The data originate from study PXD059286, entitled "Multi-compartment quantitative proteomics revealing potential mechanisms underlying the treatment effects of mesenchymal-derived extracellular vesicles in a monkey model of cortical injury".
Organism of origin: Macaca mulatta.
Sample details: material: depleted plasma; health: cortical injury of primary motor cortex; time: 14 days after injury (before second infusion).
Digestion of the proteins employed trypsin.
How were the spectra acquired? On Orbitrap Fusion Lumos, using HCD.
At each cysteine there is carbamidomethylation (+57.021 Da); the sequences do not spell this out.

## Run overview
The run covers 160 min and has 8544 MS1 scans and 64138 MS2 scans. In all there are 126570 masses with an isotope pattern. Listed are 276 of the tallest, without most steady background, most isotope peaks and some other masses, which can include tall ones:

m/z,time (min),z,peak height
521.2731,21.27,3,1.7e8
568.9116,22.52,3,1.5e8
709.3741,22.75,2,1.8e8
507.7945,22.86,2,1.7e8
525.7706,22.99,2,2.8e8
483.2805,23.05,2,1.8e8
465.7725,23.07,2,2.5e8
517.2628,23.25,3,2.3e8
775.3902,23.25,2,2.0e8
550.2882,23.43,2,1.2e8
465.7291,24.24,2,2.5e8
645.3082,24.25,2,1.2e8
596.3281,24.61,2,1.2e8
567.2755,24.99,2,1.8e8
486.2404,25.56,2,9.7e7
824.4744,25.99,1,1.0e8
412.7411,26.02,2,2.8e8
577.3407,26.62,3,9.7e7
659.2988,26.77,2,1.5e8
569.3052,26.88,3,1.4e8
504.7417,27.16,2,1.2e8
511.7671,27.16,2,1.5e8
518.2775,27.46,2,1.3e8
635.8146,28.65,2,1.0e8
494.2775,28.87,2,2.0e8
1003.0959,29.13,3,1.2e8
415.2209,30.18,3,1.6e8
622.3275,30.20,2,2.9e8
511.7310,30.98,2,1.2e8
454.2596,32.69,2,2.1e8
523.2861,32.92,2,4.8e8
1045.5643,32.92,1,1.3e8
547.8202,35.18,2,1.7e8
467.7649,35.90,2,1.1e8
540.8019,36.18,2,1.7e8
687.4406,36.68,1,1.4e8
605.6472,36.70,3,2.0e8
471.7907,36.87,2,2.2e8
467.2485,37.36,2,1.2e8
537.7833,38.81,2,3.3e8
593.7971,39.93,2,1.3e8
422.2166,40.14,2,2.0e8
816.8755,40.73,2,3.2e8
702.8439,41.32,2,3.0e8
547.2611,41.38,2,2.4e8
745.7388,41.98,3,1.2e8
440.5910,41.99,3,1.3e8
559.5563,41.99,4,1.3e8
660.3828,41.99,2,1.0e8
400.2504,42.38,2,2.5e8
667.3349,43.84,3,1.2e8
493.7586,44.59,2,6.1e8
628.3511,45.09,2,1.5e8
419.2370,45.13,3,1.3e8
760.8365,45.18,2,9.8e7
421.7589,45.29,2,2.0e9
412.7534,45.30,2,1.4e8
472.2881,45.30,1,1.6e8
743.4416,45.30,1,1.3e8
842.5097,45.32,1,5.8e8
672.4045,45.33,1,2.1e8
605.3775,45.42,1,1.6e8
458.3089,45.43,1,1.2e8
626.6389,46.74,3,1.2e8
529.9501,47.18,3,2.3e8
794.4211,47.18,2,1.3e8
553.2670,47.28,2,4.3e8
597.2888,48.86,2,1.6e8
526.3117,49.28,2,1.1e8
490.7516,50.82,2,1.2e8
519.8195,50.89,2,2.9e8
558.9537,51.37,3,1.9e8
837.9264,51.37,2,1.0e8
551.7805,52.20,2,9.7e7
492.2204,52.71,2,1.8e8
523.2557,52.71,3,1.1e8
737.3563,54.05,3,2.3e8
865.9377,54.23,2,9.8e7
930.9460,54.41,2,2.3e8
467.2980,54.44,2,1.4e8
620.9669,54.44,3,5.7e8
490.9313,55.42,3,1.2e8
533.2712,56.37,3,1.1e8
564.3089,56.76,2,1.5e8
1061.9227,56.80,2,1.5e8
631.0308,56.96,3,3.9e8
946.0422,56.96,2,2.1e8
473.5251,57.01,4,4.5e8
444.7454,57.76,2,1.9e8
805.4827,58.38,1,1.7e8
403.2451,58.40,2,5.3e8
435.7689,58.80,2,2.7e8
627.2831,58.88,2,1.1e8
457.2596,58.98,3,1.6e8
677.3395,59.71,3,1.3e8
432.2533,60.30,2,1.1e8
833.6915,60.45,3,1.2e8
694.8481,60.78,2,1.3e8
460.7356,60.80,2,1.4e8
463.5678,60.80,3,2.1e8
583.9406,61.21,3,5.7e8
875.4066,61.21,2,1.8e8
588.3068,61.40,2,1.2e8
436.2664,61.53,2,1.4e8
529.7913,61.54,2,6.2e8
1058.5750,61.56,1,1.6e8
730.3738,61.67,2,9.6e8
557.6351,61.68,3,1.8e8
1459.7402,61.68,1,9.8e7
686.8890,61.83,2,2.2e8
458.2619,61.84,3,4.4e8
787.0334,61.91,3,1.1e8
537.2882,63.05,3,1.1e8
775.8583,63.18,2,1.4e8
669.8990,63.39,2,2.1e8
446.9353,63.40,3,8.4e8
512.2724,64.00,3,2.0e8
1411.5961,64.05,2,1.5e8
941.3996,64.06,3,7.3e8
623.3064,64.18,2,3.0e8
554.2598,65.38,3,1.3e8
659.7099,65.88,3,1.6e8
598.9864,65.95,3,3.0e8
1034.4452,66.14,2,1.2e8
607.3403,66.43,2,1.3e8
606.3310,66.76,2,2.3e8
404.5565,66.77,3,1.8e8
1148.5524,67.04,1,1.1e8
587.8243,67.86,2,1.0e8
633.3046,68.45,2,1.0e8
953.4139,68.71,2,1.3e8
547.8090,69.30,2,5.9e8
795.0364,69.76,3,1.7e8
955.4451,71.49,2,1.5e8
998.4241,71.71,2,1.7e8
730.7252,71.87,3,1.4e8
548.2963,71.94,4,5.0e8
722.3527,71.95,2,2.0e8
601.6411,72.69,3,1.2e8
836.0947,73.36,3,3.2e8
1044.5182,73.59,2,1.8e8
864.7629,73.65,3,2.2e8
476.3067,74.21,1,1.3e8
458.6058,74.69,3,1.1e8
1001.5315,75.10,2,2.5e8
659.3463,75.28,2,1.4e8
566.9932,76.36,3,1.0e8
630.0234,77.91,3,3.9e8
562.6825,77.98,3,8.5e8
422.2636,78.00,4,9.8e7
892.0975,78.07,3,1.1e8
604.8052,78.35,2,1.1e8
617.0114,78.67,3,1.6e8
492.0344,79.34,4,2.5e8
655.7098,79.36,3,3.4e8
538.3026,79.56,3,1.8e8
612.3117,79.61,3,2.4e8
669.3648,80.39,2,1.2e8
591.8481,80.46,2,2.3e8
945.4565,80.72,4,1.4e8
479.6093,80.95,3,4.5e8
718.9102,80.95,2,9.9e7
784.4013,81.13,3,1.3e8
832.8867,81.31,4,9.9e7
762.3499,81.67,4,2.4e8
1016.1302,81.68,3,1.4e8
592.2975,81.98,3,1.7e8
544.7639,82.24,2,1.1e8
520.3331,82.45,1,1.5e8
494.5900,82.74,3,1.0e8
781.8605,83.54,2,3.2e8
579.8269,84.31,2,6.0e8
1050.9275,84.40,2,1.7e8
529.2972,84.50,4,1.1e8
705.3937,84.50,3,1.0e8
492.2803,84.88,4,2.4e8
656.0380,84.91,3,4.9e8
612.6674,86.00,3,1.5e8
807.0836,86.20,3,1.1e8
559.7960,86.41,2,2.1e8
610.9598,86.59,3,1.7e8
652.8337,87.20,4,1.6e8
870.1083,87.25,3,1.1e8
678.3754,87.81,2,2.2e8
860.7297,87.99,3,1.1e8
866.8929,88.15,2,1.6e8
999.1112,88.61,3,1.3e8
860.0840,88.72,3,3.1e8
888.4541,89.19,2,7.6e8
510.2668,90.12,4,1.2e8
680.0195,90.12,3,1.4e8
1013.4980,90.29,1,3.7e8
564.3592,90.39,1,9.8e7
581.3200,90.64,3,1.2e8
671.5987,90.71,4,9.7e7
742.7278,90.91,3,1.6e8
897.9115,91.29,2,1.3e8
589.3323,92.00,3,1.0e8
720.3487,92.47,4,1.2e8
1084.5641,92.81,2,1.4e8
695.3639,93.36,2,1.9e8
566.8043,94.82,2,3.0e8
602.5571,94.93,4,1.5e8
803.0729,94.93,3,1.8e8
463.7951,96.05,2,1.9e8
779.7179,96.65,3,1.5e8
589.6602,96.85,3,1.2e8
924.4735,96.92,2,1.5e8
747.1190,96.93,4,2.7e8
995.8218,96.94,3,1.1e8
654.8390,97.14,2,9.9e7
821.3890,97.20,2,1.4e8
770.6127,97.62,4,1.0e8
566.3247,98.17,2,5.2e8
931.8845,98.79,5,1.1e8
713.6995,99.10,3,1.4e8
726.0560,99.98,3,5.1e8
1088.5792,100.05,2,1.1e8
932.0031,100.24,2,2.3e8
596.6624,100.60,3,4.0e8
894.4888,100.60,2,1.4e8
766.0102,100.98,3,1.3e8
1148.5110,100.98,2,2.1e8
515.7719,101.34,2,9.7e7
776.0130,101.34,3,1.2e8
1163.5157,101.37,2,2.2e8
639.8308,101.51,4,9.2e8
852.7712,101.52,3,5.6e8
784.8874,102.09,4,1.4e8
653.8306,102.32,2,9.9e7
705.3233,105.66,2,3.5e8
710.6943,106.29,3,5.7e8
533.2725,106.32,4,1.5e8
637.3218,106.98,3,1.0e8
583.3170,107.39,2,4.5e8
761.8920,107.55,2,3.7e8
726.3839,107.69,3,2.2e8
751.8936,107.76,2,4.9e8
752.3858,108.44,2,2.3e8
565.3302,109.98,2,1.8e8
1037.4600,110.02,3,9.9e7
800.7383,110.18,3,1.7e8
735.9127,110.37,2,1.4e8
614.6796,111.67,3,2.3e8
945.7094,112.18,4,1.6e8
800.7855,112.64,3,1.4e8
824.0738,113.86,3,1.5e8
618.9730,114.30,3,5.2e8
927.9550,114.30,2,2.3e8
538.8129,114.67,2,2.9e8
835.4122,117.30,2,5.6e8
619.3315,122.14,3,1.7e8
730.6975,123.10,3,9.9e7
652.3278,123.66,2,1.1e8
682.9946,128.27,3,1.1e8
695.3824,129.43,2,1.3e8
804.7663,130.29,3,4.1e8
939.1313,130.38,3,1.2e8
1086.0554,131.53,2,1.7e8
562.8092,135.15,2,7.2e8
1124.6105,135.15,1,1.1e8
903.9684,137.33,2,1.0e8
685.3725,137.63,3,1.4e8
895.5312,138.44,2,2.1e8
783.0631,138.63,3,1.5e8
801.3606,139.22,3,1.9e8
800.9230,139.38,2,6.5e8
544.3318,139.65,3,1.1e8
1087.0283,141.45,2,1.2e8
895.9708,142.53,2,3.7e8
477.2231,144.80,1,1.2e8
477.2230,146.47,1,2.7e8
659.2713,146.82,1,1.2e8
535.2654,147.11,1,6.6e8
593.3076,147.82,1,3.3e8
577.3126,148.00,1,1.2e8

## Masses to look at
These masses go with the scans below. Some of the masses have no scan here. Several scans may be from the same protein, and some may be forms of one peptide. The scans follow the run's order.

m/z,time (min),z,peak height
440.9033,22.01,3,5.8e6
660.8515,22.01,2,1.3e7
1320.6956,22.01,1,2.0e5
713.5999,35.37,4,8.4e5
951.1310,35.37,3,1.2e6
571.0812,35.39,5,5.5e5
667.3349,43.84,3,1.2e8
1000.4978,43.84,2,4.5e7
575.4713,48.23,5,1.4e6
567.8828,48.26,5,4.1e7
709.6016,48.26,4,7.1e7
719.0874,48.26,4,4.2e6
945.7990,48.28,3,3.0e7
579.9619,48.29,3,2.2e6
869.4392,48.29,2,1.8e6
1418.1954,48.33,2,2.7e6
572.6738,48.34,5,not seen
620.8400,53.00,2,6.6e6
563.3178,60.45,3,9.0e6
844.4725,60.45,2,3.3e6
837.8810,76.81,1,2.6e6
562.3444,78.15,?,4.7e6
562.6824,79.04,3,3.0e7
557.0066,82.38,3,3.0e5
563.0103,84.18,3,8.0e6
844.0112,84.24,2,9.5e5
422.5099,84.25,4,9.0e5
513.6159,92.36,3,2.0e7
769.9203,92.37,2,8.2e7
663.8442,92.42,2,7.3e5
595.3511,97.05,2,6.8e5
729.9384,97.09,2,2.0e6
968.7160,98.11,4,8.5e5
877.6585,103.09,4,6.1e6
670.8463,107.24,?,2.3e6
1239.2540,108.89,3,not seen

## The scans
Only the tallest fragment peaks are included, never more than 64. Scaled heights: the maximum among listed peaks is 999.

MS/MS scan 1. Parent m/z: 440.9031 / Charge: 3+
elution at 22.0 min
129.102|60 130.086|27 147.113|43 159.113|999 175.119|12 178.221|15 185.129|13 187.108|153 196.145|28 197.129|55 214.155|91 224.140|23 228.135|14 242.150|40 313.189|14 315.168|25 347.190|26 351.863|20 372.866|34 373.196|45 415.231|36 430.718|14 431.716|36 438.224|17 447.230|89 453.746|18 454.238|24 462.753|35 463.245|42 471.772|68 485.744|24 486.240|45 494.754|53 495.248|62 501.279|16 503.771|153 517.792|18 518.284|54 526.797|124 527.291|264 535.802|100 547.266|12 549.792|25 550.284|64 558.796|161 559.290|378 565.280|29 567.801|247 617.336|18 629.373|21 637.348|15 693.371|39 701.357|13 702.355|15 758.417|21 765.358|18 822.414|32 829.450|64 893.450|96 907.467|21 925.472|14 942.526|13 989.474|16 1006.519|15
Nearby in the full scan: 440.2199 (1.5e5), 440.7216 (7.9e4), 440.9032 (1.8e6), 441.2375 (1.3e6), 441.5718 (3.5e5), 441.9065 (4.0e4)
Identified fragments: 129.102 [y1-H2O] | 130.086 [y1-NH3] | 147.113 [y1] | 159.113 [a2] | 185.129 [internal LA] | 187.108 [b2] | 214.155 [internal QL-CO] | 228.135 [internal VQ] | 242.150 [internal QL] | 313.189 [internal QLA] | 315.168 [b3] | 347.190 [y5(2+)] | 415.231 [y7-CH4SO(2+)] | 438.224 [y7-H2O(2+)] | 447.230 [y7(2+)] | 471.772 [y8-CH4SO(2+)] | 501.279 [y4-CH4SO] | 503.771 [y8(2+)] | 535.802 [y9-CH4SO(2+)] | 547.266 [y4-H2O] | 558.796 [y9-H2O(2+)] | 559.290 [y9-NH3(2+)] | 565.280 [y4] | 567.801 [y9(2+)] | 617.336 [y10(2+)] | 629.373 [y5-CH4SO] | 693.371 [y5] | 758.417 [y6-CH4SO] | 822.414 [y6] | 829.450 [y7-CH4SO] | 893.450 [y7]
Assignment: SVQLAEKRM[Oxidation]DK (confidence 0.99)

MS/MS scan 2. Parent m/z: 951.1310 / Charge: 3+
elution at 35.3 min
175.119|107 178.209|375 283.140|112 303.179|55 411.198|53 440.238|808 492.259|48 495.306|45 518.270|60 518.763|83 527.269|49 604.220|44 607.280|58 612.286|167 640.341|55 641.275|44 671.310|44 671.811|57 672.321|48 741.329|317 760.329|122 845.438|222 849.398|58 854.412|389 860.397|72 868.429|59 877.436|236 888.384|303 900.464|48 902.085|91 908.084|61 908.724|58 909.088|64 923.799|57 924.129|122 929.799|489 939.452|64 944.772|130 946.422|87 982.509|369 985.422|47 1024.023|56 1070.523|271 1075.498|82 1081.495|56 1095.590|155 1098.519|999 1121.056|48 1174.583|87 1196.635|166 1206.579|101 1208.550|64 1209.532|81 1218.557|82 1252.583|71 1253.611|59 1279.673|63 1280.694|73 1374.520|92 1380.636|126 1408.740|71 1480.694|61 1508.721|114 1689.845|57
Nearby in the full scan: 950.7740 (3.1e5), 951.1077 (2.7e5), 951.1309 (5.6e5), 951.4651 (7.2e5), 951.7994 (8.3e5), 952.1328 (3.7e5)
Identified fragments: 175.119 [y1] | 283.140 [internal PGQ] | 303.179 [y3] | 411.198 [internal PGQQ] | 440.238 [y4] | 495.306 [internal RQPL] | 604.220 [b6] | 612.286 [y6] | 741.329 [y7] | 760.329 [b7] | 845.438 [y16-CH4SO(2+)] | 854.412 [y8] | 868.429 [y16-H2O(2+)] | 877.436 [y16(2+)] | 888.384 [b8] | 929.799 [precursor-CH4SO(3+)] | 982.509 [y9] | 985.422 [b9] | 1070.523 [a10] | 1081.495 [b10-NH3] | 1095.590 [y10] | 1098.519 [b10] | 1196.635 [y11] | 1206.579 [b22(2+)] | 1252.583 [b12] | 1279.673 [y12-CH4SO] | 1380.636 [b13] | 1508.721 [b14]
Assignment: SGQSEDRQPLPGQQM[Oxidation]TLKIEGDHGAR (confidence 0.99)

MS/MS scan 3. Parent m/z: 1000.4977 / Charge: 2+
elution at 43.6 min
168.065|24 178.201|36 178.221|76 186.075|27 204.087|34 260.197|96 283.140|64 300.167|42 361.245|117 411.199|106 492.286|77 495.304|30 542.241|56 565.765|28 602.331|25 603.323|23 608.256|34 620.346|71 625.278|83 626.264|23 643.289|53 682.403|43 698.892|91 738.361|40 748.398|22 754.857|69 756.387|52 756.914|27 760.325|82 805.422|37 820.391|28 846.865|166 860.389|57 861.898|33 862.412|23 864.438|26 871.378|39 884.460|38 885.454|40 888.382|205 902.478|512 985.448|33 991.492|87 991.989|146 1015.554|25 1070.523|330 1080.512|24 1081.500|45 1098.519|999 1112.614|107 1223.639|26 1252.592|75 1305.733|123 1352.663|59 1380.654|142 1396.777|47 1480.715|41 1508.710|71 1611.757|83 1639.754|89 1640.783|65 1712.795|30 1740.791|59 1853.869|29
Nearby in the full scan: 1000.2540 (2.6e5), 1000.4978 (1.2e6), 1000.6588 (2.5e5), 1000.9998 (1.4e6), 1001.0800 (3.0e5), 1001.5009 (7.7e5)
Relative to scan 2, this peptide measures about 851.39 Da lighter. Shared peaks include that scan's b7, b8, b10, b12, b13 and b14.
Identified fragments: 260.197 [y2] | 283.140 [internal PGQ] | 361.245 [y3] | 411.199 [internal PGQQ] | 492.286 [y4] | 495.304 [internal RQPL] | 542.241 [internal PGQQM] | 602.331 [y5-H2O] | 603.323 [y5-NH3] | 620.346 [y5] | 643.289 [internal PGQQMT] | 698.892 [y12(2+)] | 748.398 [y6] | 754.857 [b14(2+)] | 760.325 [b7] | 805.422 [y7] | 860.389 [a8] | 861.898 [b16-H2O(2+)] | 864.438 [y15(2+)] | 884.460 [y8-H2O] | 885.454 [y8-NH3] | 888.382 [b8] | 902.478 [y8] | 991.492 [precursor-H2O(2+)] | 991.989 [precursor-NH3(2+)] | 1015.554 [y9] | 1070.523 [a10] | 1080.512 [b10-H2O] | 1081.500 [b10-NH3] | 1098.519 [b10] | 1112.614 [y10] | 1223.639 [y11-NH3] | 1252.592 [b12] | 1352.663 [a13] | 1380.654 [b13] | 1396.777 [y12] | 1480.715 [a14] | 1508.710 [b14] | 1611.757 [a15] | 1639.754 [b15] | 1712.795 [a16] | 1740.791 [b16] | 1853.869 [b17]
Assignment: SGQSEDRQPLPGQQMTLK (confidence 0.99)

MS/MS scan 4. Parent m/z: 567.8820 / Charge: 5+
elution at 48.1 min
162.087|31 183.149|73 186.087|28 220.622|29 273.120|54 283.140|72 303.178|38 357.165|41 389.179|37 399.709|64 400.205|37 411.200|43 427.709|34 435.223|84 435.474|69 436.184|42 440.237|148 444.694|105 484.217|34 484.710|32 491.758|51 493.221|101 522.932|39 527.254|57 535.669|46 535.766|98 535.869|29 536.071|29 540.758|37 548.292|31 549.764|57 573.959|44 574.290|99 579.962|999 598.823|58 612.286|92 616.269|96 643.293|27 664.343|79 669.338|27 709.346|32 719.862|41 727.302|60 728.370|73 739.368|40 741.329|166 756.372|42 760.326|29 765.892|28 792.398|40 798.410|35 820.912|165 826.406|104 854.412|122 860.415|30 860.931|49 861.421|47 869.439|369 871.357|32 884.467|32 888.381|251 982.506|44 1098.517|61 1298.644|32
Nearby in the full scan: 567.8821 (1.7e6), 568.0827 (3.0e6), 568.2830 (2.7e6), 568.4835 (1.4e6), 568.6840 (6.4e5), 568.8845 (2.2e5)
Relative to scan 2, the neutral mass is about 16.00 Da lighter. Recurring here: that scan's b8, b10, y3, y4, y6, y7, y8 and y9. Moved by the same mass, divided by the ion's charge: that scan's y16(2+) to 869.439.
Identified fragments: 186.087 [internal GQ] | 220.622 [y4(2+)] | 273.120 [b3] | 283.140 [internal PGQ] | 303.178 [y3] | 411.200 [internal PGQQ] | 427.709 [y8(2+)] | 436.184 [b8-NH3(2+)] | 440.237 [y4] | 444.694 [b8(2+)] | 484.217 [b9-H2O(2+)] | 484.710 [b9-NH3(2+)] | 491.758 [y9(2+)] | 493.221 [b9(2+)] | 540.758 [b10-H2O(2+)] | 549.764 [b10(2+)] | 579.962 [y16(3+)] | 598.823 [y11(2+)] | 612.286 [y6] | 664.343 [y12(2+)] | 719.862 [y13-NH3(2+)] | 728.370 [y13(2+)] | 741.329 [y7] | 760.326 [b7] | 792.398 [y14(2+)] | 820.912 [y15(2+)] | 854.412 [y8] | 860.931 [y16-NH3(2+)] | 869.439 [y16(2+)] | 871.357 [b8-NH3] | 888.381 [b8] | 982.506 [y9] | 1098.517 [b10]
Assignment: SGQSEDRQPLPGQQMTLKIEGDHGAR (confidence 0.99)

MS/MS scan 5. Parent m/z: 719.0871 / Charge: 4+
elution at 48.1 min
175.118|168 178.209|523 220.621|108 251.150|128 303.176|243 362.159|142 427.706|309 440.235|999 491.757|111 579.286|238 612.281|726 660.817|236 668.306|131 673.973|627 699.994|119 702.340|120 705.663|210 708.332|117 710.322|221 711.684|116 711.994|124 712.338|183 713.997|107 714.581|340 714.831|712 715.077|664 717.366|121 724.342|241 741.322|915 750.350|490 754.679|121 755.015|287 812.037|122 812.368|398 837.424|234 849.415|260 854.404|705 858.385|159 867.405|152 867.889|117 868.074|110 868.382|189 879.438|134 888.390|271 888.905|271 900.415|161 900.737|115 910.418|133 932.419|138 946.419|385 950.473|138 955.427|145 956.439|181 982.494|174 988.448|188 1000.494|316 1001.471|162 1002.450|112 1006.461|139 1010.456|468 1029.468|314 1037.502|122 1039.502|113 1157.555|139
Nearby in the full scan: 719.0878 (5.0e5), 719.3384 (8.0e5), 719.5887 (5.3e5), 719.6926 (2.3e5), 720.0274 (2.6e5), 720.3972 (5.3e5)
Identified fragments: 175.118 [y1] | 220.621 [y4(2+)] | 303.176 [y3] | 362.159 [y7-H2O(2+)] | 427.706 [y8(2+)] | 440.235 [y4] | 491.757 [y9(2+)] | 612.281 [y6] | 673.973 [b18(3+)] | 711.684 [b19(3+)] | 714.581 [precursor-H2O(4+)] | 714.831 [precursor-NH3(4+)] | 715.077 [precursor-NH3(4+) isotope] | 741.322 [y7] | 754.679 [b20(3+)] | 755.015 [b20(3+) isotope] | 812.037 [b22(3+)] | 854.404 [y8] | 900.415 [b25(3+)] | 910.418 [y24(3+)] | 946.419 [b17(2+)] | 982.494 [y9] | 1001.471 [b18-H2O(2+)] | 1010.456 [b18(2+)]
Assignment: SGQSEDRQPLPGQQMTLKIEGDHGAR plus a calcium ion in place of two protons (+37.947 Da), site not determined (confidence 0.40)

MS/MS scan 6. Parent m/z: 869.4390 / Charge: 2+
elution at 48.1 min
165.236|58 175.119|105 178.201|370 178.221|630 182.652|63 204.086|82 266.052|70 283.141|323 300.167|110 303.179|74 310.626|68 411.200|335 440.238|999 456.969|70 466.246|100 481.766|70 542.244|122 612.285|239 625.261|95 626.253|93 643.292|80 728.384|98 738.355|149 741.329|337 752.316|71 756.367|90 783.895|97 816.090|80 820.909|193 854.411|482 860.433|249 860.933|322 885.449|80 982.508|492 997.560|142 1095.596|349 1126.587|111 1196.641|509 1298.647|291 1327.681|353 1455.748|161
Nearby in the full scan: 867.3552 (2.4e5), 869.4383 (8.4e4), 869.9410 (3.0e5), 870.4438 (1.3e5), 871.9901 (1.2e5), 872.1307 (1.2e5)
Compared with scan 4, this peptide measures about 1097.51 Da lighter. The two peak together, so the shorter may have broken off the longer in the ion source. The peaks in common include scan 4's y3, y4, y6, y7, y8, y9, y13(2+) and y15(2+).
Identified fragments: 175.119 [y1] | 283.141 [b3] | 303.179 [y3] | 411.200 [b4] | 440.238 [y4] | 542.244 [b5] | 612.285 [y6] | 626.253 [b6-NH3] | 643.292 [b6] | 728.384 [y13(2+)] | 738.355 [b7-H2O] | 741.329 [y7] | 756.367 [b7] | 783.895 [y14-NH3(2+)] | 820.909 [y15(2+)] | 854.411 [y8] | 860.433 [precursor-H2O(2+)] | 860.933 [precursor-NH3(2+)] | 982.508 [y9] | 997.560 [b9] | 1095.596 [y10] | 1126.587 [b10] | 1196.641 [y11] | 1298.647 [b12] | 1327.681 [y12] | 1455.748 [y13]
Assignment: PGQQMTLKIEGDHGAR (confidence 0.99)

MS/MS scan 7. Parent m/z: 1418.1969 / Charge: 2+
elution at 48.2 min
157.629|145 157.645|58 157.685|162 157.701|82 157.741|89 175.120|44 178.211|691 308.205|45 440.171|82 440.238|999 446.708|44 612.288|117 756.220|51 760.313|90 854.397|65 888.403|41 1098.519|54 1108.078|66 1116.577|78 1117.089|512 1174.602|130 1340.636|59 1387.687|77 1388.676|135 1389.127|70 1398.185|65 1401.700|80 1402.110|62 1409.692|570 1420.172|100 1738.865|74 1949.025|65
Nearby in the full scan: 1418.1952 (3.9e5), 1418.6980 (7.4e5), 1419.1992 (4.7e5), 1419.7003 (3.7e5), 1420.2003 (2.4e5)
The same neutral mass as scan 4, in a different charge state and at about the same time. The peaks in common include scan 4's b7, b10, y4, y6 and y8.
Identified fragments: 175.120 [y1] | 440.238 [y4] | 612.288 [y6] | 760.313 [b7] | 854.397 [y8] | 1098.519 [b10] | 1108.078 [y20-NH3(2+)] | 1116.577 [y20(2+)] | 1409.692 [precursor-NH3(2+)]
Assignment: SGQSEDRQPLPGQQMTLKIEGDHGAR (confidence 0.90)

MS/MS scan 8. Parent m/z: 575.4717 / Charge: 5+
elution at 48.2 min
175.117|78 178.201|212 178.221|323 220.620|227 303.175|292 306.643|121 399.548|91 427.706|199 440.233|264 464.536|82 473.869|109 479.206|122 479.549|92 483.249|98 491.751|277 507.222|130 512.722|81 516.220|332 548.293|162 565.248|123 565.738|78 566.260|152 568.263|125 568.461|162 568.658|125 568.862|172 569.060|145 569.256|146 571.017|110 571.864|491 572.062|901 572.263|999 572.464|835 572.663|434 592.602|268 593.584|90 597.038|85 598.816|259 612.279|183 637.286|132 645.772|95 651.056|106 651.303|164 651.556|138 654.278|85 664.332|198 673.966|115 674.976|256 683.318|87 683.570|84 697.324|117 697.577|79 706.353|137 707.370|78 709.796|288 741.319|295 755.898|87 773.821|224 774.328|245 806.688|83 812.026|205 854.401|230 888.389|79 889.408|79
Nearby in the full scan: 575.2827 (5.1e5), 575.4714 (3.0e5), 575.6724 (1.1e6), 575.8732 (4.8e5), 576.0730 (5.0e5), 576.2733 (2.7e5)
Identified fragments: -
Assignment: no confident match

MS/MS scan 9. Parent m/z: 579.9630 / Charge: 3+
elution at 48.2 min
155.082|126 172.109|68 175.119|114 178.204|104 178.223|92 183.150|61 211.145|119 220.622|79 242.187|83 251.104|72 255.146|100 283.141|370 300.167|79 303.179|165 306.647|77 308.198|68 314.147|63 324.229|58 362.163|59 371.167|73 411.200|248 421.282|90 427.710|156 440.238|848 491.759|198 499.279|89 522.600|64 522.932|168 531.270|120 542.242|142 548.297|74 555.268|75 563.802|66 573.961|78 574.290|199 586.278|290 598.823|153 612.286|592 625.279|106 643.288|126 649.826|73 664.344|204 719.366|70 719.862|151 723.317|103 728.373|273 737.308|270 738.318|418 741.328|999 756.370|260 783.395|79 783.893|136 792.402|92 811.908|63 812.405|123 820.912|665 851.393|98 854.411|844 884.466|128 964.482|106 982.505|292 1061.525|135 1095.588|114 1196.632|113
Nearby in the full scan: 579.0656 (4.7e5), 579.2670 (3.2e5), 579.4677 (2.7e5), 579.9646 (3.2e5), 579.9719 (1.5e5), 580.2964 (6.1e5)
The same neutral mass as scan 6, in a different charge state and at about the same time. Recurring here: scan 6's y6, y7, y8, y9, y10, y11, y13(2+) and y15(2+).
Identified fragments: 155.082 [b2] | 175.119 [y1] | 220.622 [y4(2+)] | 242.187 [internal LK] | 255.146 [a3] | 283.141 [b3] | 303.179 [y3] | 306.647 [y6(2+)] | 314.147 [internal GQQ] | 362.163 [y7-H2O(2+)] | 371.167 [y7(2+)] | 411.200 [b4] | 427.710 [y8(2+)] | 440.238 [y4] | 491.759 [y9(2+)] | 499.279 [b9(2+)] | 542.242 [b5] | 548.297 [y10(2+)] | 555.268 [y5] | 563.802 [b10(2+)] | 573.961 [precursor-H2O(3+)] | 574.290 [precursor-NH3(3+)] | 598.823 [y11(2+)] | 612.286 [y6] | 625.279 [b6-H2O] | 643.288 [b6] | 649.826 [b12(2+)] | 664.344 [y12(2+)] | 719.366 [y13-H2O(2+)] | 719.862 [y13-NH3(2+)] | 723.317 [y7-H2O] | 728.373 [y13(2+)] | 741.328 [y7] | 756.370 [b7] | 783.395 [y14-H2O(2+)] | 783.893 [y14-NH3(2+)] | 792.402 [y14(2+)] | 811.908 [y15-H2O(2+)] | 812.405 [y15-NH3(2+)] | 820.912 [y15(2+)] | 854.411 [y8] | 884.466 [b8] | 982.505 [y9] | 1095.588 [y10] | 1196.632 [y11]
Assignment: PGQQMTLKIEGDHGAR (confidence 0.99)

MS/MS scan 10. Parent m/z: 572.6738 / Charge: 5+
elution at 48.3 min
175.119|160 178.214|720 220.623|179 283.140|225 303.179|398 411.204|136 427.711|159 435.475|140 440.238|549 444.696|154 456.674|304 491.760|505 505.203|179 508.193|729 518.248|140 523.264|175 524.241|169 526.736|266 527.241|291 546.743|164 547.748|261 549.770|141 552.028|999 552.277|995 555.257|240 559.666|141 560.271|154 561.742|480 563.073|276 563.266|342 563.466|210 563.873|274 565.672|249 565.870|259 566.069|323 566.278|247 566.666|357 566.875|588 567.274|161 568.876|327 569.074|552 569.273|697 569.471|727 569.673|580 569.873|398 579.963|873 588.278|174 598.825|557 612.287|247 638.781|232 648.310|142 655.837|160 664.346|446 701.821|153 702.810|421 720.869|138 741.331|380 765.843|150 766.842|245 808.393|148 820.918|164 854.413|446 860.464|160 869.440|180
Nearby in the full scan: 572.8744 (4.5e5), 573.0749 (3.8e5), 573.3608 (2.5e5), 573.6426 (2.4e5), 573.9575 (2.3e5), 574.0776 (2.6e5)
Compared with scan 7, this peptide measures about 23.95 Da heavier. Recurring here: that scan's y1, y4, y6 and y8.
Identified fragments: 175.119 [y1] | 220.623 [y4(2+)] | 283.140 [internal PGQ] | 303.179 [y3] | 427.711 [y8(2+)] | 440.238 [y4] | 456.674 [b8(2+)] | 491.760 [y9(2+)] | 505.203 [b9(2+)] | 561.742 [b10(2+)] | 569.074 [precursor-H2O(5+)] | 569.273 [precursor-NH3(5+)] | 569.471 [precursor-NH3(5+) isotope] | 569.673 [precursor-NH3(5+) 2nd isotope] | 569.873 [precursor-NH3(5+) 3rd isotope] | 579.963 [y16(3+)] | 598.825 [y11(2+)] | 612.287 [y6] | 638.781 [b12(2+)] | 655.837 [y12-NH3(2+)] | 664.346 [y12(2+)] | 702.810 [b13(2+)] | 741.331 [y7] | 766.842 [b14(2+)] | 820.918 [y15(2+)] | 854.413 [y8] | 869.440 [y16(2+)]
Assignment: SGQSEDRQPLPGQQMTLKIEGDHGAR with an aluminium ion in place of three protons (+23.958 Da) (unlocalised) (confidence 0.90)

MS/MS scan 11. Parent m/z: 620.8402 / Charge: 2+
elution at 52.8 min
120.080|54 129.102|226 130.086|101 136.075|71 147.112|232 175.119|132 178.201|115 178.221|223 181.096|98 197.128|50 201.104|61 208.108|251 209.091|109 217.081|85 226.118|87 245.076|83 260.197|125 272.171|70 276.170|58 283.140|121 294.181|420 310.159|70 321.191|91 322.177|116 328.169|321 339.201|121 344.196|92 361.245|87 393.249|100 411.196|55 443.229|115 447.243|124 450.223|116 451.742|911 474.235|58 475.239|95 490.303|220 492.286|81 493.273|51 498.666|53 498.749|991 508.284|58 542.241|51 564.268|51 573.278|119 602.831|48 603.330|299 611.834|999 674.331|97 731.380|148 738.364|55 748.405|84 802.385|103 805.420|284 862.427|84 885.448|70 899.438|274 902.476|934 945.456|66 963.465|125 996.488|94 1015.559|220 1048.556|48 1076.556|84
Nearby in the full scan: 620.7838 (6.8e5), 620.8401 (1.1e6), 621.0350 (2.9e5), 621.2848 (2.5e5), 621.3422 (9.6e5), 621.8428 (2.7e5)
Compared with scan 3, the neutral mass is about 759.32 Da lighter. The peaks in common include that scan's y2, y3, y4, y6, y7, y8 and y9. Shifted by that mass: scan 3's b10 to 339.201 (b3 here), b12 to 493.273 (b5 here).
Identified fragments: 129.102 [y1-H2O] | 130.086 [y1-NH3] | 147.112 [y1] | 208.108 [b2-H2O] | 209.091 [b2-NH3] | 226.118 [b2] | 260.197 [y2] | 283.140 [internal PGQ] | 321.191 [b3-H2O] | 322.177 [b3-NH3] | 339.201 [b3] | 361.245 [y3] | 411.196 [internal PGQQ] | 443.229 [y8-NH3(2+)] | 451.742 [y8(2+)] | 474.235 [internal QMTL] | 492.286 [y4] | 493.273 [b5] | 508.284 [y9(2+)] | 542.241 [internal PGQQM] | 603.330 [b6-H2O] | 611.834 [precursor-H2O(2+)] | 731.380 [b7-H2O] | 748.405 [y6] | 805.420 [y7] | 862.427 [b8-H2O] | 885.448 [y8-NH3] | 902.476 [y8] | 963.465 [b9-H2O] | 1015.559 [y9] | 1076.556 [b10-H2O]
Assignment: QPLPGQQMTLK (confidence 0.99)

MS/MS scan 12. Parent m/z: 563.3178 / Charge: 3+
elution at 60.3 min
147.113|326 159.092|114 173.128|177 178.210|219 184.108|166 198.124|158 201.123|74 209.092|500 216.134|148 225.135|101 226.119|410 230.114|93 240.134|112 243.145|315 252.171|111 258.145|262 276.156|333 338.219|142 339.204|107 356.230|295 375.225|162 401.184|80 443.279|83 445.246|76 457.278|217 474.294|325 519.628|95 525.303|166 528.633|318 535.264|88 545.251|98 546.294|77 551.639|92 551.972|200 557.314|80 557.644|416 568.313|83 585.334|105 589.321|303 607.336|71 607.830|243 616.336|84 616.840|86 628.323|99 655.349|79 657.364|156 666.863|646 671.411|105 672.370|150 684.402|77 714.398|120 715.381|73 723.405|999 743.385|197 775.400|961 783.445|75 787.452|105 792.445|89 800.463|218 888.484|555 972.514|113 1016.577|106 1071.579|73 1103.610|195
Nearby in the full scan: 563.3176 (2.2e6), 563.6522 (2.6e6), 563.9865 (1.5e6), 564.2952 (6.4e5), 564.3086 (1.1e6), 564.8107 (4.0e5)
Identified fragments: 147.113 [y1] | 159.092 [immonium W] | 198.124 [internal SK-H2O] | 216.134 [internal SK] | 225.135 [b2-H2O] | 226.119 [b2-NH3] | 230.114 [internal TQ] | 243.145 [b2] | 258.145 [y2-H2O] | 276.156 [y2] | 338.219 [b3-H2O] | 339.204 [b3-NH3] | 356.230 [b3] | 375.225 [y3] | 401.184 [internal WDV] | 457.278 [b4] | 474.294 [y4] | 525.303 [y13(3+)] | 557.314 [precursor-H2O(3+)] | 557.644 [precursor-NH3(3+)] | 568.313 [b5-NH3] | 585.334 [b5] | 589.321 [y5] | 607.336 [y10-H2O(2+)] | 607.830 [b10(2+)] | 616.336 [y10(2+)] | 616.840 [y10(2+) isotope] | 655.349 [b6-NH3] | 657.364 [b11(2+)] | 666.863 [y11(2+)] | 672.370 [b6] | 714.398 [y12-H2O(2+)] | 723.405 [y12(2+)] | 775.400 [y6] | 783.445 [b7-NH3] | 787.452 [y13(2+)] | 800.463 [b7] | 888.484 [y7] | 1016.577 [y8] | 1103.610 [y9]
Assignment: NKLTQSKIWDVVEK (confidence 0.99)

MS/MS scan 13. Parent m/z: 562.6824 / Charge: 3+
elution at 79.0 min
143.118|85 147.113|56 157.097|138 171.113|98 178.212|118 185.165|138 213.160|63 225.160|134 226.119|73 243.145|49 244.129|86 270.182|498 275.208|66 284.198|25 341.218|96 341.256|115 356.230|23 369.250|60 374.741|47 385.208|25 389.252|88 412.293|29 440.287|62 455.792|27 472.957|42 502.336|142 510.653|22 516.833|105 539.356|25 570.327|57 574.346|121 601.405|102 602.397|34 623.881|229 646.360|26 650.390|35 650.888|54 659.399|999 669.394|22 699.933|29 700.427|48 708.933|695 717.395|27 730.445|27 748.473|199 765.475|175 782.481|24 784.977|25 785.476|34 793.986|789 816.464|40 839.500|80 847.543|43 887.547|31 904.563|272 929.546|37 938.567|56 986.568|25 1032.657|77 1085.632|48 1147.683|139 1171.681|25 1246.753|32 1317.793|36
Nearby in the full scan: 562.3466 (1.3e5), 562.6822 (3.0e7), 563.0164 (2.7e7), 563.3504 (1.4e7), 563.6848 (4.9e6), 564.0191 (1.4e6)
Identified fragments: 143.118 [internal GL-CO] | 147.113 [y1] | 157.097 [b2] | 171.113 [internal GL] | 185.165 [internal LV-CO] | 213.160 [internal LV] | 243.145 [internal NK] | 244.129 [internal DK] | 270.182 [b3] | 275.208 [y2] | 284.198 [internal LVA] | 341.218 [internal GLVA] | 341.256 [a4] | 356.230 [internal LNK] | 369.250 [b4] | 374.741 [y6(2+)] | 385.208 [internal VAVD] | 389.252 [y3] | 412.293 [a5] | 440.287 [b5] | 472.957 [y13(3+)] | 502.336 [y4] | 510.653 [y14(3+)] | 516.833 [y9(2+)] | 539.356 [b6] | 574.346 [y10(2+)] | 601.405 [y5] | 623.881 [y11(2+)] | 650.390 [y12-H2O(2+)] | 650.888 [y12-NH3(2+)] | 659.399 [y12(2+)] | 699.933 [y13-H2O(2+)] | 700.427 [y13-NH3(2+)] | 708.933 [y13(2+)] | 748.473 [y6] | 765.475 [y14(2+)] | 782.481 [b8] | 784.977 [y15-H2O(2+)] | 785.476 [y15-NH3(2+)] | 793.986 [y15(2+)] | 839.500 [b9] | 847.543 [y7] | 904.563 [y8] | 938.567 [b10] | 1032.657 [y9] | 1085.632 [b11] | 1147.683 [y10] | 1246.753 [y11] | 1317.793 [y12]
Assignment: VGLVAVDKGVFVLNKK (confidence 0.99)

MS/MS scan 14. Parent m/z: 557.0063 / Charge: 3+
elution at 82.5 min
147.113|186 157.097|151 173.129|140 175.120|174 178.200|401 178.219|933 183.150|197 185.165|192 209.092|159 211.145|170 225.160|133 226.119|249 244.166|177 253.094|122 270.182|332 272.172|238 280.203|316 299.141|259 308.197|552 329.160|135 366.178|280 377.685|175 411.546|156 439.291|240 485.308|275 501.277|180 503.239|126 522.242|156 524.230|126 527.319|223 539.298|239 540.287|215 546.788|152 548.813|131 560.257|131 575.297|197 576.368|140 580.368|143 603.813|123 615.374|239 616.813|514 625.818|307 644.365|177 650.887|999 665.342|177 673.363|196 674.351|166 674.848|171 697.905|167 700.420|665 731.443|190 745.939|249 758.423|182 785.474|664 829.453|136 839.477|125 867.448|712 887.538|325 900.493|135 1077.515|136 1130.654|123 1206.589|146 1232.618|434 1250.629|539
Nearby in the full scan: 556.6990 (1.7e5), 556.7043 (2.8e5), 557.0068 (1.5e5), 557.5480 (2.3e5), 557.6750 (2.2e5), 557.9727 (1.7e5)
Relative to scan 13, this peptide measures about 17.03 Da lighter. Shared peaks include scan 13's b2, b3 and y1. Shifted by that mass, divided by the ion's charge: scan 13's y4 to 485.308, y6 to 731.443, y8 to 887.538, y10 to 1130.654, y11(2+) to 615.374.
Identified fragments: 147.113 [y1] | 157.097 [b2] | 270.182 [b3] | 485.308 [y4] | 615.374 [y11(2+)] | 650.887 [y12(2+)] | 697.905 [b14(2+)] | 700.420 [y13(2+)] | 731.443 [y6] | 785.474 [y15(2+)] | 887.538 [y8] | 1130.654 [y10]
Assignment: VGLVAVDKGVFVLN[Ammonia-loss]KK (confidence 0.70)

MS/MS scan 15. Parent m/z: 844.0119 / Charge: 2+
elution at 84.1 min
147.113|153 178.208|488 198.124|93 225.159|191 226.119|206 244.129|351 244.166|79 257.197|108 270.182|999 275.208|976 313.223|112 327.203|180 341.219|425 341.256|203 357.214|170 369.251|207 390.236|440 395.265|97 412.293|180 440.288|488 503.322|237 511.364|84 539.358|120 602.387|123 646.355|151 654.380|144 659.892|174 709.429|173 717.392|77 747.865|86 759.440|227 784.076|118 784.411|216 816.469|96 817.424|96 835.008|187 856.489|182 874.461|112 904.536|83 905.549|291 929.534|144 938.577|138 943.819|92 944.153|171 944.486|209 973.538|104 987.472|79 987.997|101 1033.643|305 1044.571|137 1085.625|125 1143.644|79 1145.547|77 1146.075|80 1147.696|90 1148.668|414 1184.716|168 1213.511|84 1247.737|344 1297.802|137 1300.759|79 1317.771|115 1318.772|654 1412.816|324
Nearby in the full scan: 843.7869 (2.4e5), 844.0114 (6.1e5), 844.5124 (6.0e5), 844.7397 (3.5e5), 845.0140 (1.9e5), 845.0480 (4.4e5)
Against scan 13, the neutral mass is about 0.98 Da heavier. The peaks in common include scan 13's b3, b4, b5, b6, b10, b11, y1 and y2. Shifted by that mass: scan 13's y3 to 390.236, y4 to 503.322, y5 to 602.387, y8 to 905.549, y9 to 1033.643.
Identified fragments: 147.113 [y1] | 244.129 [internal DK] | 257.197 [y2-H2O] | 270.182 [b3] | 275.208 [y2] | 341.219 [internal GLVA] | 341.256 [a4] | 357.214 [internal LN[Deamidated]K] | 369.251 [b4] | 390.236 [y3] | 412.293 [a5] | 440.288 [b5] | 503.322 [y4] | 511.364 [a6] | 539.358 [b6] | 602.387 [y5] | 654.380 [b7] | 659.892 [y12(2+)] | 709.429 [y13(2+)] | 835.008 [precursor-H2O(2+)] | 905.549 [y8] | 938.577 [b10] | 1033.643 [y9] | 1085.625 [b11] | 1148.668 [y10] | 1184.716 [b12] | 1247.737 [y11] | 1297.802 [b13] | 1300.759 [y12-H2O] | 1318.772 [y12] | 1412.816 [b14]
Assignment: VGLVAVDKGVFVLN[Deamidated]KK (confidence 0.99)

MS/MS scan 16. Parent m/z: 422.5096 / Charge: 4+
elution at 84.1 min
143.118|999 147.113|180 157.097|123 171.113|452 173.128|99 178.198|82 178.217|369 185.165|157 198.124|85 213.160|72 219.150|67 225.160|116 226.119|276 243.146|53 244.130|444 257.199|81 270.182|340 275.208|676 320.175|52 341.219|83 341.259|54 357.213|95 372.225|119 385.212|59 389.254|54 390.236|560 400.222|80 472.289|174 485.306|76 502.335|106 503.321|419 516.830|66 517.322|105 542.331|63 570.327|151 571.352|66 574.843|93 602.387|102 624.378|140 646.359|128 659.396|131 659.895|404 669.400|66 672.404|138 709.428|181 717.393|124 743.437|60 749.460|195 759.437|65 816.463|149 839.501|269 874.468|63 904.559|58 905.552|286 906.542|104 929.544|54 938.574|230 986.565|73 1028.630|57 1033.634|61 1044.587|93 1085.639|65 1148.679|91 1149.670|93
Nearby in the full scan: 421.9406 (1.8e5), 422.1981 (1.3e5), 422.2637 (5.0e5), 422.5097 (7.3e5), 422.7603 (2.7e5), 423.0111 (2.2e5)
Same neutral mass as scan 15, at another charge and at about the same time. The peaks in common include that scan's y3, y4, y5, y8, y9, y10, y12(2+) and y13(2+).
Identified fragments: 143.118 [internal GL-CO] | 147.113 [y1] | 157.097 [b2] | 171.113 [internal GL] | 185.165 [internal LV-CO] | 213.160 [internal LV] | 244.130 [internal DK] | 257.199 [y2-H2O] | 270.182 [b3] | 275.208 [y2] | 341.219 [internal GLVA] | 357.213 [internal LN[Deamidated]K] | 372.225 [y3-H2O] | 385.212 [internal VAVD] | 390.236 [y3] | 400.222 [internal VDKG] | 485.306 [y4-H2O] | 503.321 [y4] | 517.322 [y9(2+)] | 574.843 [y10(2+)] | 602.387 [y5] | 624.378 [y11(2+)] | 659.895 [y12(2+)] | 709.428 [y13(2+)] | 749.460 [y6] | 839.501 [b9] | 905.552 [y8] | 938.574 [b10] | 1033.634 [y9] | 1085.639 [b11] | 1148.679 [y10]
Assignment: VGLVAVDKGVFVLN[Deamidated]KK (confidence 0.99)

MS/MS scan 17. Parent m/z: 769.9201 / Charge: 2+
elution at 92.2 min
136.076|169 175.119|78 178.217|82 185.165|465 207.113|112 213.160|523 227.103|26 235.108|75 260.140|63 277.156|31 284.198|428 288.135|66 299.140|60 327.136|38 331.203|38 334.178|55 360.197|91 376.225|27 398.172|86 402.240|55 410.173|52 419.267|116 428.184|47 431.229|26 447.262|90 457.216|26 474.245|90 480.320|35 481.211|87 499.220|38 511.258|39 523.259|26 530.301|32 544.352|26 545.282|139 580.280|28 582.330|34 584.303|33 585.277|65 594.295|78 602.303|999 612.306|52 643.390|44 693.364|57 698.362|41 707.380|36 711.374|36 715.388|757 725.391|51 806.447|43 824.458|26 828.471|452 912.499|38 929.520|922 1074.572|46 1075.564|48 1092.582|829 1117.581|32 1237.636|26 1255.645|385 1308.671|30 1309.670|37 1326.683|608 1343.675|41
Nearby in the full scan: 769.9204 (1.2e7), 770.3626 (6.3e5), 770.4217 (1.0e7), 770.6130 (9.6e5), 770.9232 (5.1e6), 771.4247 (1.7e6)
Identified fragments: 136.076 [immonium Y] | 175.119 [y1] | 185.165 [a2] | 207.113 [internal AY-CO] | 213.160 [b2] | 235.108 [internal AY] | 284.198 [b3] | 299.140 [internal YY-CO] | 327.136 [internal YY] | 334.178 [internal VAY] | 360.197 [y3] | 398.172 [internal AYY] | 410.173 [internal YYT-H2O] | 419.267 [a4] | 428.184 [internal YYT] | 447.262 [b4] | 457.216 [y4-NH3] | 474.245 [y4] | 499.220 [internal AYYT] | 545.282 [y5] | 585.277 [y6-NH3] | 602.303 [y6] | 693.364 [b6-H2O] | 698.362 [y7-NH3] | 711.374 [b6] | 715.388 [y7] | 806.447 [b7-H2O] | 824.458 [b7] | 828.471 [y8] | 912.499 [y9-NH3] | 929.520 [y9] | 1074.572 [y10-H2O] | 1075.564 [y10-NH3] | 1092.582 [y10] | 1237.636 [y11-H2O] | 1255.645 [y11] | 1308.671 [y12-H2O] | 1309.670 [y12-NH3] | 1326.683 [y12]
Assignment: LVAYYTLIGANGQR (confidence 0.99)

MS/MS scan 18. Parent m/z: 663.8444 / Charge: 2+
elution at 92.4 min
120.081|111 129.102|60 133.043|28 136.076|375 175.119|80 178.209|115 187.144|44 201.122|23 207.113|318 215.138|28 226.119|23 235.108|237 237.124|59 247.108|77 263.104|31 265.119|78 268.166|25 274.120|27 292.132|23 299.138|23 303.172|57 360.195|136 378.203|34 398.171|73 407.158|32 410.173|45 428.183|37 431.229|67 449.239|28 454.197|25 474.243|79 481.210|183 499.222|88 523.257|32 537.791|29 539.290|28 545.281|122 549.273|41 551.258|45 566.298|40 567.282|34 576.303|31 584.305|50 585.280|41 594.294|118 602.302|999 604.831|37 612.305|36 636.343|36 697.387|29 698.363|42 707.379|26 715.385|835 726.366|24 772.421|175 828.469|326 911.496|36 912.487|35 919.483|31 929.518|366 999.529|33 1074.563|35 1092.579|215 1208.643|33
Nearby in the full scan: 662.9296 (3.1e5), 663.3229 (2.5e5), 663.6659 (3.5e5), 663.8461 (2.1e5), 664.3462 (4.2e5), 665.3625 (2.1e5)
Against scan 17, the neutral mass is about 212.15 Da lighter. The peaks in common include scan 17's y3, y4, y5, y6, y7, y8, y9 and y10. Moved by the same mass: that scan's b4 to 235.108 (b2 here), b6 to 499.222 (b4 here), b7 to 612.305 (b5 here).
Identified fragments: 136.076 [immonium Y] | 175.119 [y1] | 187.144 [internal TL-CO] | 207.113 [a2] | 215.138 [internal TL] | 235.108 [b2] | 237.124 [internal YT-CO] | 247.108 [internal YT-H2O] | 265.119 [internal YT] | 360.195 [y3] | 378.203 [internal YTL] | 398.171 [b3] | 410.173 [internal YYT-H2O] | 428.183 [internal YYT] | 474.243 [y4] | 481.210 [b4-H2O] | 499.222 [b4] | 537.791 [y10-H2O(2+)] | 545.281 [y5] | 584.305 [a5] | 585.280 [y6-NH3] | 594.294 [b5-H2O] | 602.302 [y6] | 612.305 [b5] | 698.363 [y7-NH3] | 707.379 [b6-H2O] | 715.385 [y7] | 828.469 [y8] | 911.496 [y9-H2O] | 912.487 [y9-NH3] | 929.518 [y9] | 1074.563 [y10-H2O] | 1092.579 [y10]
Assignment: AYYTLIGANGQR (confidence 0.99)

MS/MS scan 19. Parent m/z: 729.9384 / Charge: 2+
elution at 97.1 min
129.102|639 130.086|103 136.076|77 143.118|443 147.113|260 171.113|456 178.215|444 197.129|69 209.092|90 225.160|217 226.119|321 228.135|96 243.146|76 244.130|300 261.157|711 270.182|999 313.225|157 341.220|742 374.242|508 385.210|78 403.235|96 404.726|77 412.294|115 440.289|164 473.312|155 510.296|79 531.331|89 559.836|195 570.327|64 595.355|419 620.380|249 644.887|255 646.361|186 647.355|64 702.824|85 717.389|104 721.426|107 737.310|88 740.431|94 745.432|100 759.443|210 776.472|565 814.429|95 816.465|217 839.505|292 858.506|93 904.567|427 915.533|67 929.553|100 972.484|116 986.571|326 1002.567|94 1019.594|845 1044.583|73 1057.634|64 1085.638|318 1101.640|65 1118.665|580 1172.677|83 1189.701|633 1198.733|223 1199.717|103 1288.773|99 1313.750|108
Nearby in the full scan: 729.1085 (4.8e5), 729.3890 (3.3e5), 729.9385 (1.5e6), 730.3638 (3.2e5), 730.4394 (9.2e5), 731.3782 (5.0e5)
Compared with scan 13, this peptide measures about 227.16 Da lighter. Shared peaks include that scan's y1. Moved by the same mass, divided by the ion's charge: scan 13's y5 to 374.242 (y3 here), y7 to 620.380 (y5 here), y11 to 1019.594 (y9 here), y11(2+) to 510.296 (y9(2+) here), y13(2+) to 595.355 (y11(2+) here).
Identified fragments: 129.102 [y1-H2O] | 130.086 [y1-NH3] | 143.118 [a2] | 147.113 [y1] | 171.113 [b2] | 228.135 [internal LN] | 243.146 [y2-H2O] | 244.130 [y2-NH3] | 261.157 [y2] | 270.182 [b3] | 313.225 [a4] | 341.220 [b4] | 374.242 [y3] | 385.210 [internal VAVD] | 403.235 [internal GVFV] | 412.294 [a5] | 440.289 [b5] | 473.312 [y4] | 510.296 [y9(2+)] | 559.836 [y10(2+)] | 595.355 [y11(2+)] | 620.380 [y5] | 644.887 [y12(2+)] | 721.426 [precursor-NH3(2+)] | 740.431 [b8] | 759.443 [y7-NH3] | 776.472 [y7] | 839.505 [b9] | 904.567 [y8] | 986.571 [b10] | 1002.567 [y9-NH3] | 1019.594 [y9] | 1085.638 [b11] | 1101.640 [y10-NH3] | 1118.665 [y10] | 1172.677 [y11-NH3] | 1189.701 [y11] | 1198.733 [b12] | 1288.773 [y12]
Assignment: GLVAVDKGVFVLNK (confidence 0.99)

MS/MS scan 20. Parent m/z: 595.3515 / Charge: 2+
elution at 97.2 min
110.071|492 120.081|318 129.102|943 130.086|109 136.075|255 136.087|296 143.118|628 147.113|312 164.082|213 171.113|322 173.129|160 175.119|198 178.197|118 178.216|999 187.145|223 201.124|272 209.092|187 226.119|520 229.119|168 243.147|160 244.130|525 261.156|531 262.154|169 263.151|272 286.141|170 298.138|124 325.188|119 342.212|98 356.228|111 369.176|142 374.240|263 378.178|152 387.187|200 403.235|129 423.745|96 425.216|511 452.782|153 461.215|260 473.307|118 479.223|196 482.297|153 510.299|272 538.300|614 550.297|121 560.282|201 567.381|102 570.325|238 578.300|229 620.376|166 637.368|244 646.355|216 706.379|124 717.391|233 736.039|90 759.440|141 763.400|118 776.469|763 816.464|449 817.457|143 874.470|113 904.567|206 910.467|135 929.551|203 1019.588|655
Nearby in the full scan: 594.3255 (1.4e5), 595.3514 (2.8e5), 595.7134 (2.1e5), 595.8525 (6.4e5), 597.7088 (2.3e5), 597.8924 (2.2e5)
Relative to scan 19, the neutral mass is about 269.17 Da lighter. The peaks in common include that scan's y2, y3, y4, y5, y7, y8, y9 and y9(2+). Shifted by that mass: that scan's b5 to 171.113 (b2 here), b9 to 570.325 (b6 here), b10 to 717.391 (b7 here), b11 to 816.464 (b8 here), b12 to 929.551 (b9 here).
Identified fragments: 120.081 [immonium F] | 129.102 [y1-H2O] | 130.086 [y1-NH3] | 143.118 [a2] | 147.113 [y1] | 171.113 [b2] | 243.147 [y2-H2O] | 244.130 [y2-NH3] | 261.156 [y2] | 286.141 [b3] | 356.228 [y3-H2O] | 374.240 [y3] | 403.235 [internal GVFV] | 452.782 [y8(2+)] | 473.307 [y4] | 510.299 [y9(2+)] | 570.325 [b6] | 620.376 [y5] | 717.391 [b7] | 759.440 [y7-NH3] | 776.469 [y7] | 816.464 [b8] | 904.567 [y8] | 929.551 [b9] | 1019.588 [y9]
Assignment: AVDKGVFVLNK (confidence 0.99)

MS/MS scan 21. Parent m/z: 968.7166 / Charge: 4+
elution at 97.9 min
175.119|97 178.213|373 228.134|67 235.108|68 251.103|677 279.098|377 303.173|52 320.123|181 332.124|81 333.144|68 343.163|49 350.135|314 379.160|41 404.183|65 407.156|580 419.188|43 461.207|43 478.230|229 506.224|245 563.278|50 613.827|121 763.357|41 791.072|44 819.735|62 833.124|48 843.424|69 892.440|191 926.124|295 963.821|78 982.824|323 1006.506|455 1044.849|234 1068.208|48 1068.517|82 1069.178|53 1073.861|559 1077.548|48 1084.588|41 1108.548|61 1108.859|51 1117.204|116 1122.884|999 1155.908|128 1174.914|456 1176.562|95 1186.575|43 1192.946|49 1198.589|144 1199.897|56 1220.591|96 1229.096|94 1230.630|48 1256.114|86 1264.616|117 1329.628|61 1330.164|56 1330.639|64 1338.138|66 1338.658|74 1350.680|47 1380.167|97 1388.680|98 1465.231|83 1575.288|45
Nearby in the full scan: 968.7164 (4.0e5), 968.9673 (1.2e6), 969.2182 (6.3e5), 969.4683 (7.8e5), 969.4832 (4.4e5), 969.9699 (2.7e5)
Identified fragments: 175.119 [y1] | 228.134 [internal AGV] | 235.108 [internal YA] | 251.103 [a2] | 279.098 [b2] | 332.124 [b3-H2O] | 350.135 [b3] | 379.160 [a4] | 407.156 [b4] | 478.230 [a5] | 506.224 [b5] | 613.827 [y10(2+)] | 819.735 [y22(3+)] | 843.424 [y23(3+)] | 892.440 [y24(3+)] | 926.124 [y25(3+)] | 963.821 [y26(3+)] | 982.824 [y27(3+)] | 1006.506 [y28(3+)] | 1044.849 [y29(3+)] | 1073.861 [y30(3+)] | 1122.884 [y31(3+)] | 1155.908 [y32(3+)] | 1174.914 [y33(3+)] | 1198.589 [y34(3+)] | 1220.591 [y22-NH3(2+)] | 1229.096 [y22(2+)] | 1256.114 [y23-NH3(2+)] | 1264.616 [y23(2+)] | 1338.658 [y11-NH3] | 1380.167 [b27(2+)] | 1388.680 [y25(2+)] | 1465.231 [y27-NH3(2+)]
Assignment: DYAGVFSDAGLTFASSSGQQTAQRAELQCPQPATRR (confidence 0.90)

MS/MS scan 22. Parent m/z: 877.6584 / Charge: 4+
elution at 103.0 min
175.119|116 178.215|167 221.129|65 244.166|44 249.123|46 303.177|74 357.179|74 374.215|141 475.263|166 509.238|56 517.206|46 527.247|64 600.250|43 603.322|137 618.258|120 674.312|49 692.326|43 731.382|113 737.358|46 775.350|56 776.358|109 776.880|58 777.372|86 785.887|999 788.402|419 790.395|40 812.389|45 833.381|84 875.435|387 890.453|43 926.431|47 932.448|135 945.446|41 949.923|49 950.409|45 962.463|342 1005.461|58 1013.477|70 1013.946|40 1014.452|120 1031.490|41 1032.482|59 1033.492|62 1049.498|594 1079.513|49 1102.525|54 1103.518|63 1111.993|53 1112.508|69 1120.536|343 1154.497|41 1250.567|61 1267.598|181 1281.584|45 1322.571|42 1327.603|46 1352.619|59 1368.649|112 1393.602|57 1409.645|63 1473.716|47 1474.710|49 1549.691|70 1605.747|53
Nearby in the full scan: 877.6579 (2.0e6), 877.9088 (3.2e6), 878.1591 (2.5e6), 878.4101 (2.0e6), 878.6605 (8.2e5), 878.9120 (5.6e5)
Identified fragments: 175.119 [y1] | 221.129 [internal TF-CO] | 249.123 [internal TF] | 303.177 [y2] | 357.179 [b4] | 374.215 [y3] | 475.263 [y4] | 517.206 [b5] | 600.250 [b6-H2O] | 603.322 [y5] | 618.258 [b6] | 731.382 [y6] | 775.350 [b16(2+)] | 788.402 [y7] | 875.435 [y8] | 945.446 [y9-NH3] | 949.923 [b19(2+)] | 962.463 [y9] | 1013.946 [b21(2+)] | 1031.490 [y10-H2O] | 1032.482 [y10-NH3] | 1033.492 [y10-NH3 isotope] | 1049.498 [y10] | 1102.525 [y11-H2O] | 1103.518 [y11-NH3] | 1112.508 [b23-NH3(2+)] | 1120.536 [y11] | 1250.567 [y12-NH3] | 1267.598 [y12] | 1322.571 [b13] | 1368.649 [y13] | 1393.602 [b14] | 1549.691 [b16]
Assignment: ADIGCTPGSGKDYAGVFSDAGLTFASSSGQQTAQR (confidence 0.99)

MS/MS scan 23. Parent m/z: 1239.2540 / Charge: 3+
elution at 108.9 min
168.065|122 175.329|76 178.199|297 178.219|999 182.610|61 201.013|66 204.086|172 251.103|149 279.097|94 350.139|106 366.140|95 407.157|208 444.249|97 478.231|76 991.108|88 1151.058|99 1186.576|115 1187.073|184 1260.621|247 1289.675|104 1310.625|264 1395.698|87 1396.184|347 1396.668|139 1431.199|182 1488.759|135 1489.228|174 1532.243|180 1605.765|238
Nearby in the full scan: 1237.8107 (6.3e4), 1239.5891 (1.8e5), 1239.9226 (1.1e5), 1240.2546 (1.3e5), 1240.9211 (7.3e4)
Relative to scan 21, this peptide measures about 156.10 Da lighter. The peaks in common include that scan's b2, b3 and b4. Moved by the same mass, divided by the ion's charge: that scan's y22(2+) to 1151.058 (y21(2+) here), y23(2+) to 1186.576 (y22(2+) here), y25(2+) to 1310.625 (y24(2+) here).
Identified fragments: 251.103 [a2] | 279.097 [b2] | 350.139 [b3] | 407.157 [b4] | 444.249 [y4] | 1151.058 [y21(2+)] | 1186.576 [y22(2+)] | 1187.073 [y22(2+) isotope] | 1310.625 [y24(2+)] | 1395.698 [y26(2+)] | 1431.199 [y27(2+)] | 1532.243 [y29(2+)] | 1605.765 [y30(2+)]
Assignment: DYAGVFSDAGLTFASSSGQQTAQRAELQCPQPATR (confidence 0.90)

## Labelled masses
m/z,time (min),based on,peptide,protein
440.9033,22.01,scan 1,SVQLAEKRM[Oxidation]DK,Complement C3 (H9EXI6)
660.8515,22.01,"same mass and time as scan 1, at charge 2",SVQLAEKRM[Oxidation]DK,Complement C3 (H9EXI6)
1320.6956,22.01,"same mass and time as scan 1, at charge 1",SVQLAEKRM[Oxidation]DK,Complement C3 (H9EXI6)
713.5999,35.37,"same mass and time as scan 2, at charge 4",SGQSEDRQPLPGQQM[Oxidation]TLKIEGDHGAR,Complement C3 (H9EXI6)
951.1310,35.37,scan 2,SGQSEDRQPLPGQQM[Oxidation]TLKIEGDHGAR,Complement C3 (H9EXI6)
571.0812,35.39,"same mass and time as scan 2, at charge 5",SGQSEDRQPLPGQQM[Oxidation]TLKIEGDHGAR,Complement C3 (H9EXI6)
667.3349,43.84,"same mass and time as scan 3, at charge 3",SGQSEDRQPLPGQQMTLK,Complement C3 (H9EXI6)
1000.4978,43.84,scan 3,SGQSEDRQPLPGQQMTLK,Complement C3 (H9EXI6)
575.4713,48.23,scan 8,not assigned,-
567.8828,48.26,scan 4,SGQSEDRQPLPGQQMTLKIEGDHGAR,Complement C3 (H9EXI6)
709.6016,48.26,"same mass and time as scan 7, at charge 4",SGQSEDRQPLPGQQMTLKIEGDHGAR,Complement C3 (H9EXI6)
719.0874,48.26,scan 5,SGQSEDRQPLPGQQMTLKIEGDHGAR + a calcium ion in place of two protons (+37.947 Da) (site open) (only a guess),"Complement C3 (H9EXI6), if the peptide is right"
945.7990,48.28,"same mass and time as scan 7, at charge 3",SGQSEDRQPLPGQQMTLKIEGDHGAR,Complement C3 (H9EXI6)
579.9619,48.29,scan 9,PGQQMTLKIEGDHGAR,Complement C3 (H9EXI6)
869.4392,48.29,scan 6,PGQQMTLKIEGDHGAR,Complement C3 (H9EXI6)
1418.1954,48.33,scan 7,SGQSEDRQPLPGQQMTLKIEGDHGAR,Complement C3 (H9EXI6)
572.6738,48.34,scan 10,"SGQSEDRQPLPGQQMTLKIEGDHGAR plus an aluminium ion in place of three protons (+23.958 Da), site not determined",Complement C3 (H9EXI6)
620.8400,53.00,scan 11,QPLPGQQMTLK,Complement C3 (H9EXI6)
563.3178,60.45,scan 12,NKLTQSKIWDVVEK,Complement C3 (H9EXI6)
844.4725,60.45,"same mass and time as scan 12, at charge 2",NKLTQSKIWDVVEK,Complement C3 (H9EXI6)
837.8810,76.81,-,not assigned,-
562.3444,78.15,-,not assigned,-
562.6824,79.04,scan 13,VGLVAVDKGVFVLNKK,Complement C3 (H9EXI6)
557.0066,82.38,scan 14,VGLVAVDKGVFVLN[Ammonia-loss]KK (uncertain),"Complement C3 (H9EXI6), if the peptide is right"
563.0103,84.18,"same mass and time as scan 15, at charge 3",VGLVAVDKGVFVLN[Deamidated]KK,Complement C3 (H9EXI6)
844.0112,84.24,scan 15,VGLVAVDKGVFVLN[Deamidated]KK,Complement C3 (H9EXI6)
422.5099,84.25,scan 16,VGLVAVDKGVFVLN[Deamidated]KK,Complement C3 (H9EXI6)
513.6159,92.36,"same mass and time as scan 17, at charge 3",LVAYYTLIGANGQR,Complement C3 (H9EXI6)
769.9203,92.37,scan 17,LVAYYTLIGANGQR,Complement C3 (H9EXI6)
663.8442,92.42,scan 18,AYYTLIGANGQR,Complement C3 (H9EXI6)
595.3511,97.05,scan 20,AVDKGVFVLNK,Complement C3 (H9EXI6)
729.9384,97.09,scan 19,GLVAVDKGVFVLNK,Complement C3 (H9EXI6)
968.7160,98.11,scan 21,DYAGVFSDAGLTFASSSGQQTAQRAELQCPQPATRR,Complement C3 (H9EXI6)
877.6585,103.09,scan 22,ADIGCTPGSGKDYAGVFSDAGLTFASSSGQQTAQR,Complement C3 (H9EXI6)
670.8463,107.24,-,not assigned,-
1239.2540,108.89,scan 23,DYAGVFSDAGLTFASSSGQQTAQRAELQCPQPATR,Complement C3 (H9EXI6)

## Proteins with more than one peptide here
- Scans 1, 2, 3, 4, 6, 7, 9, 10, 11, 12, 13, 15, 16, 17, 18, 19, 20, 21, 22 and 23: 14 peptides of Complement C3 (C3, H9EXI6). These scans cover residues 531-544, 567-669 and 672-682 of its 1663 residues. Scans 5 and 14 may belong here too.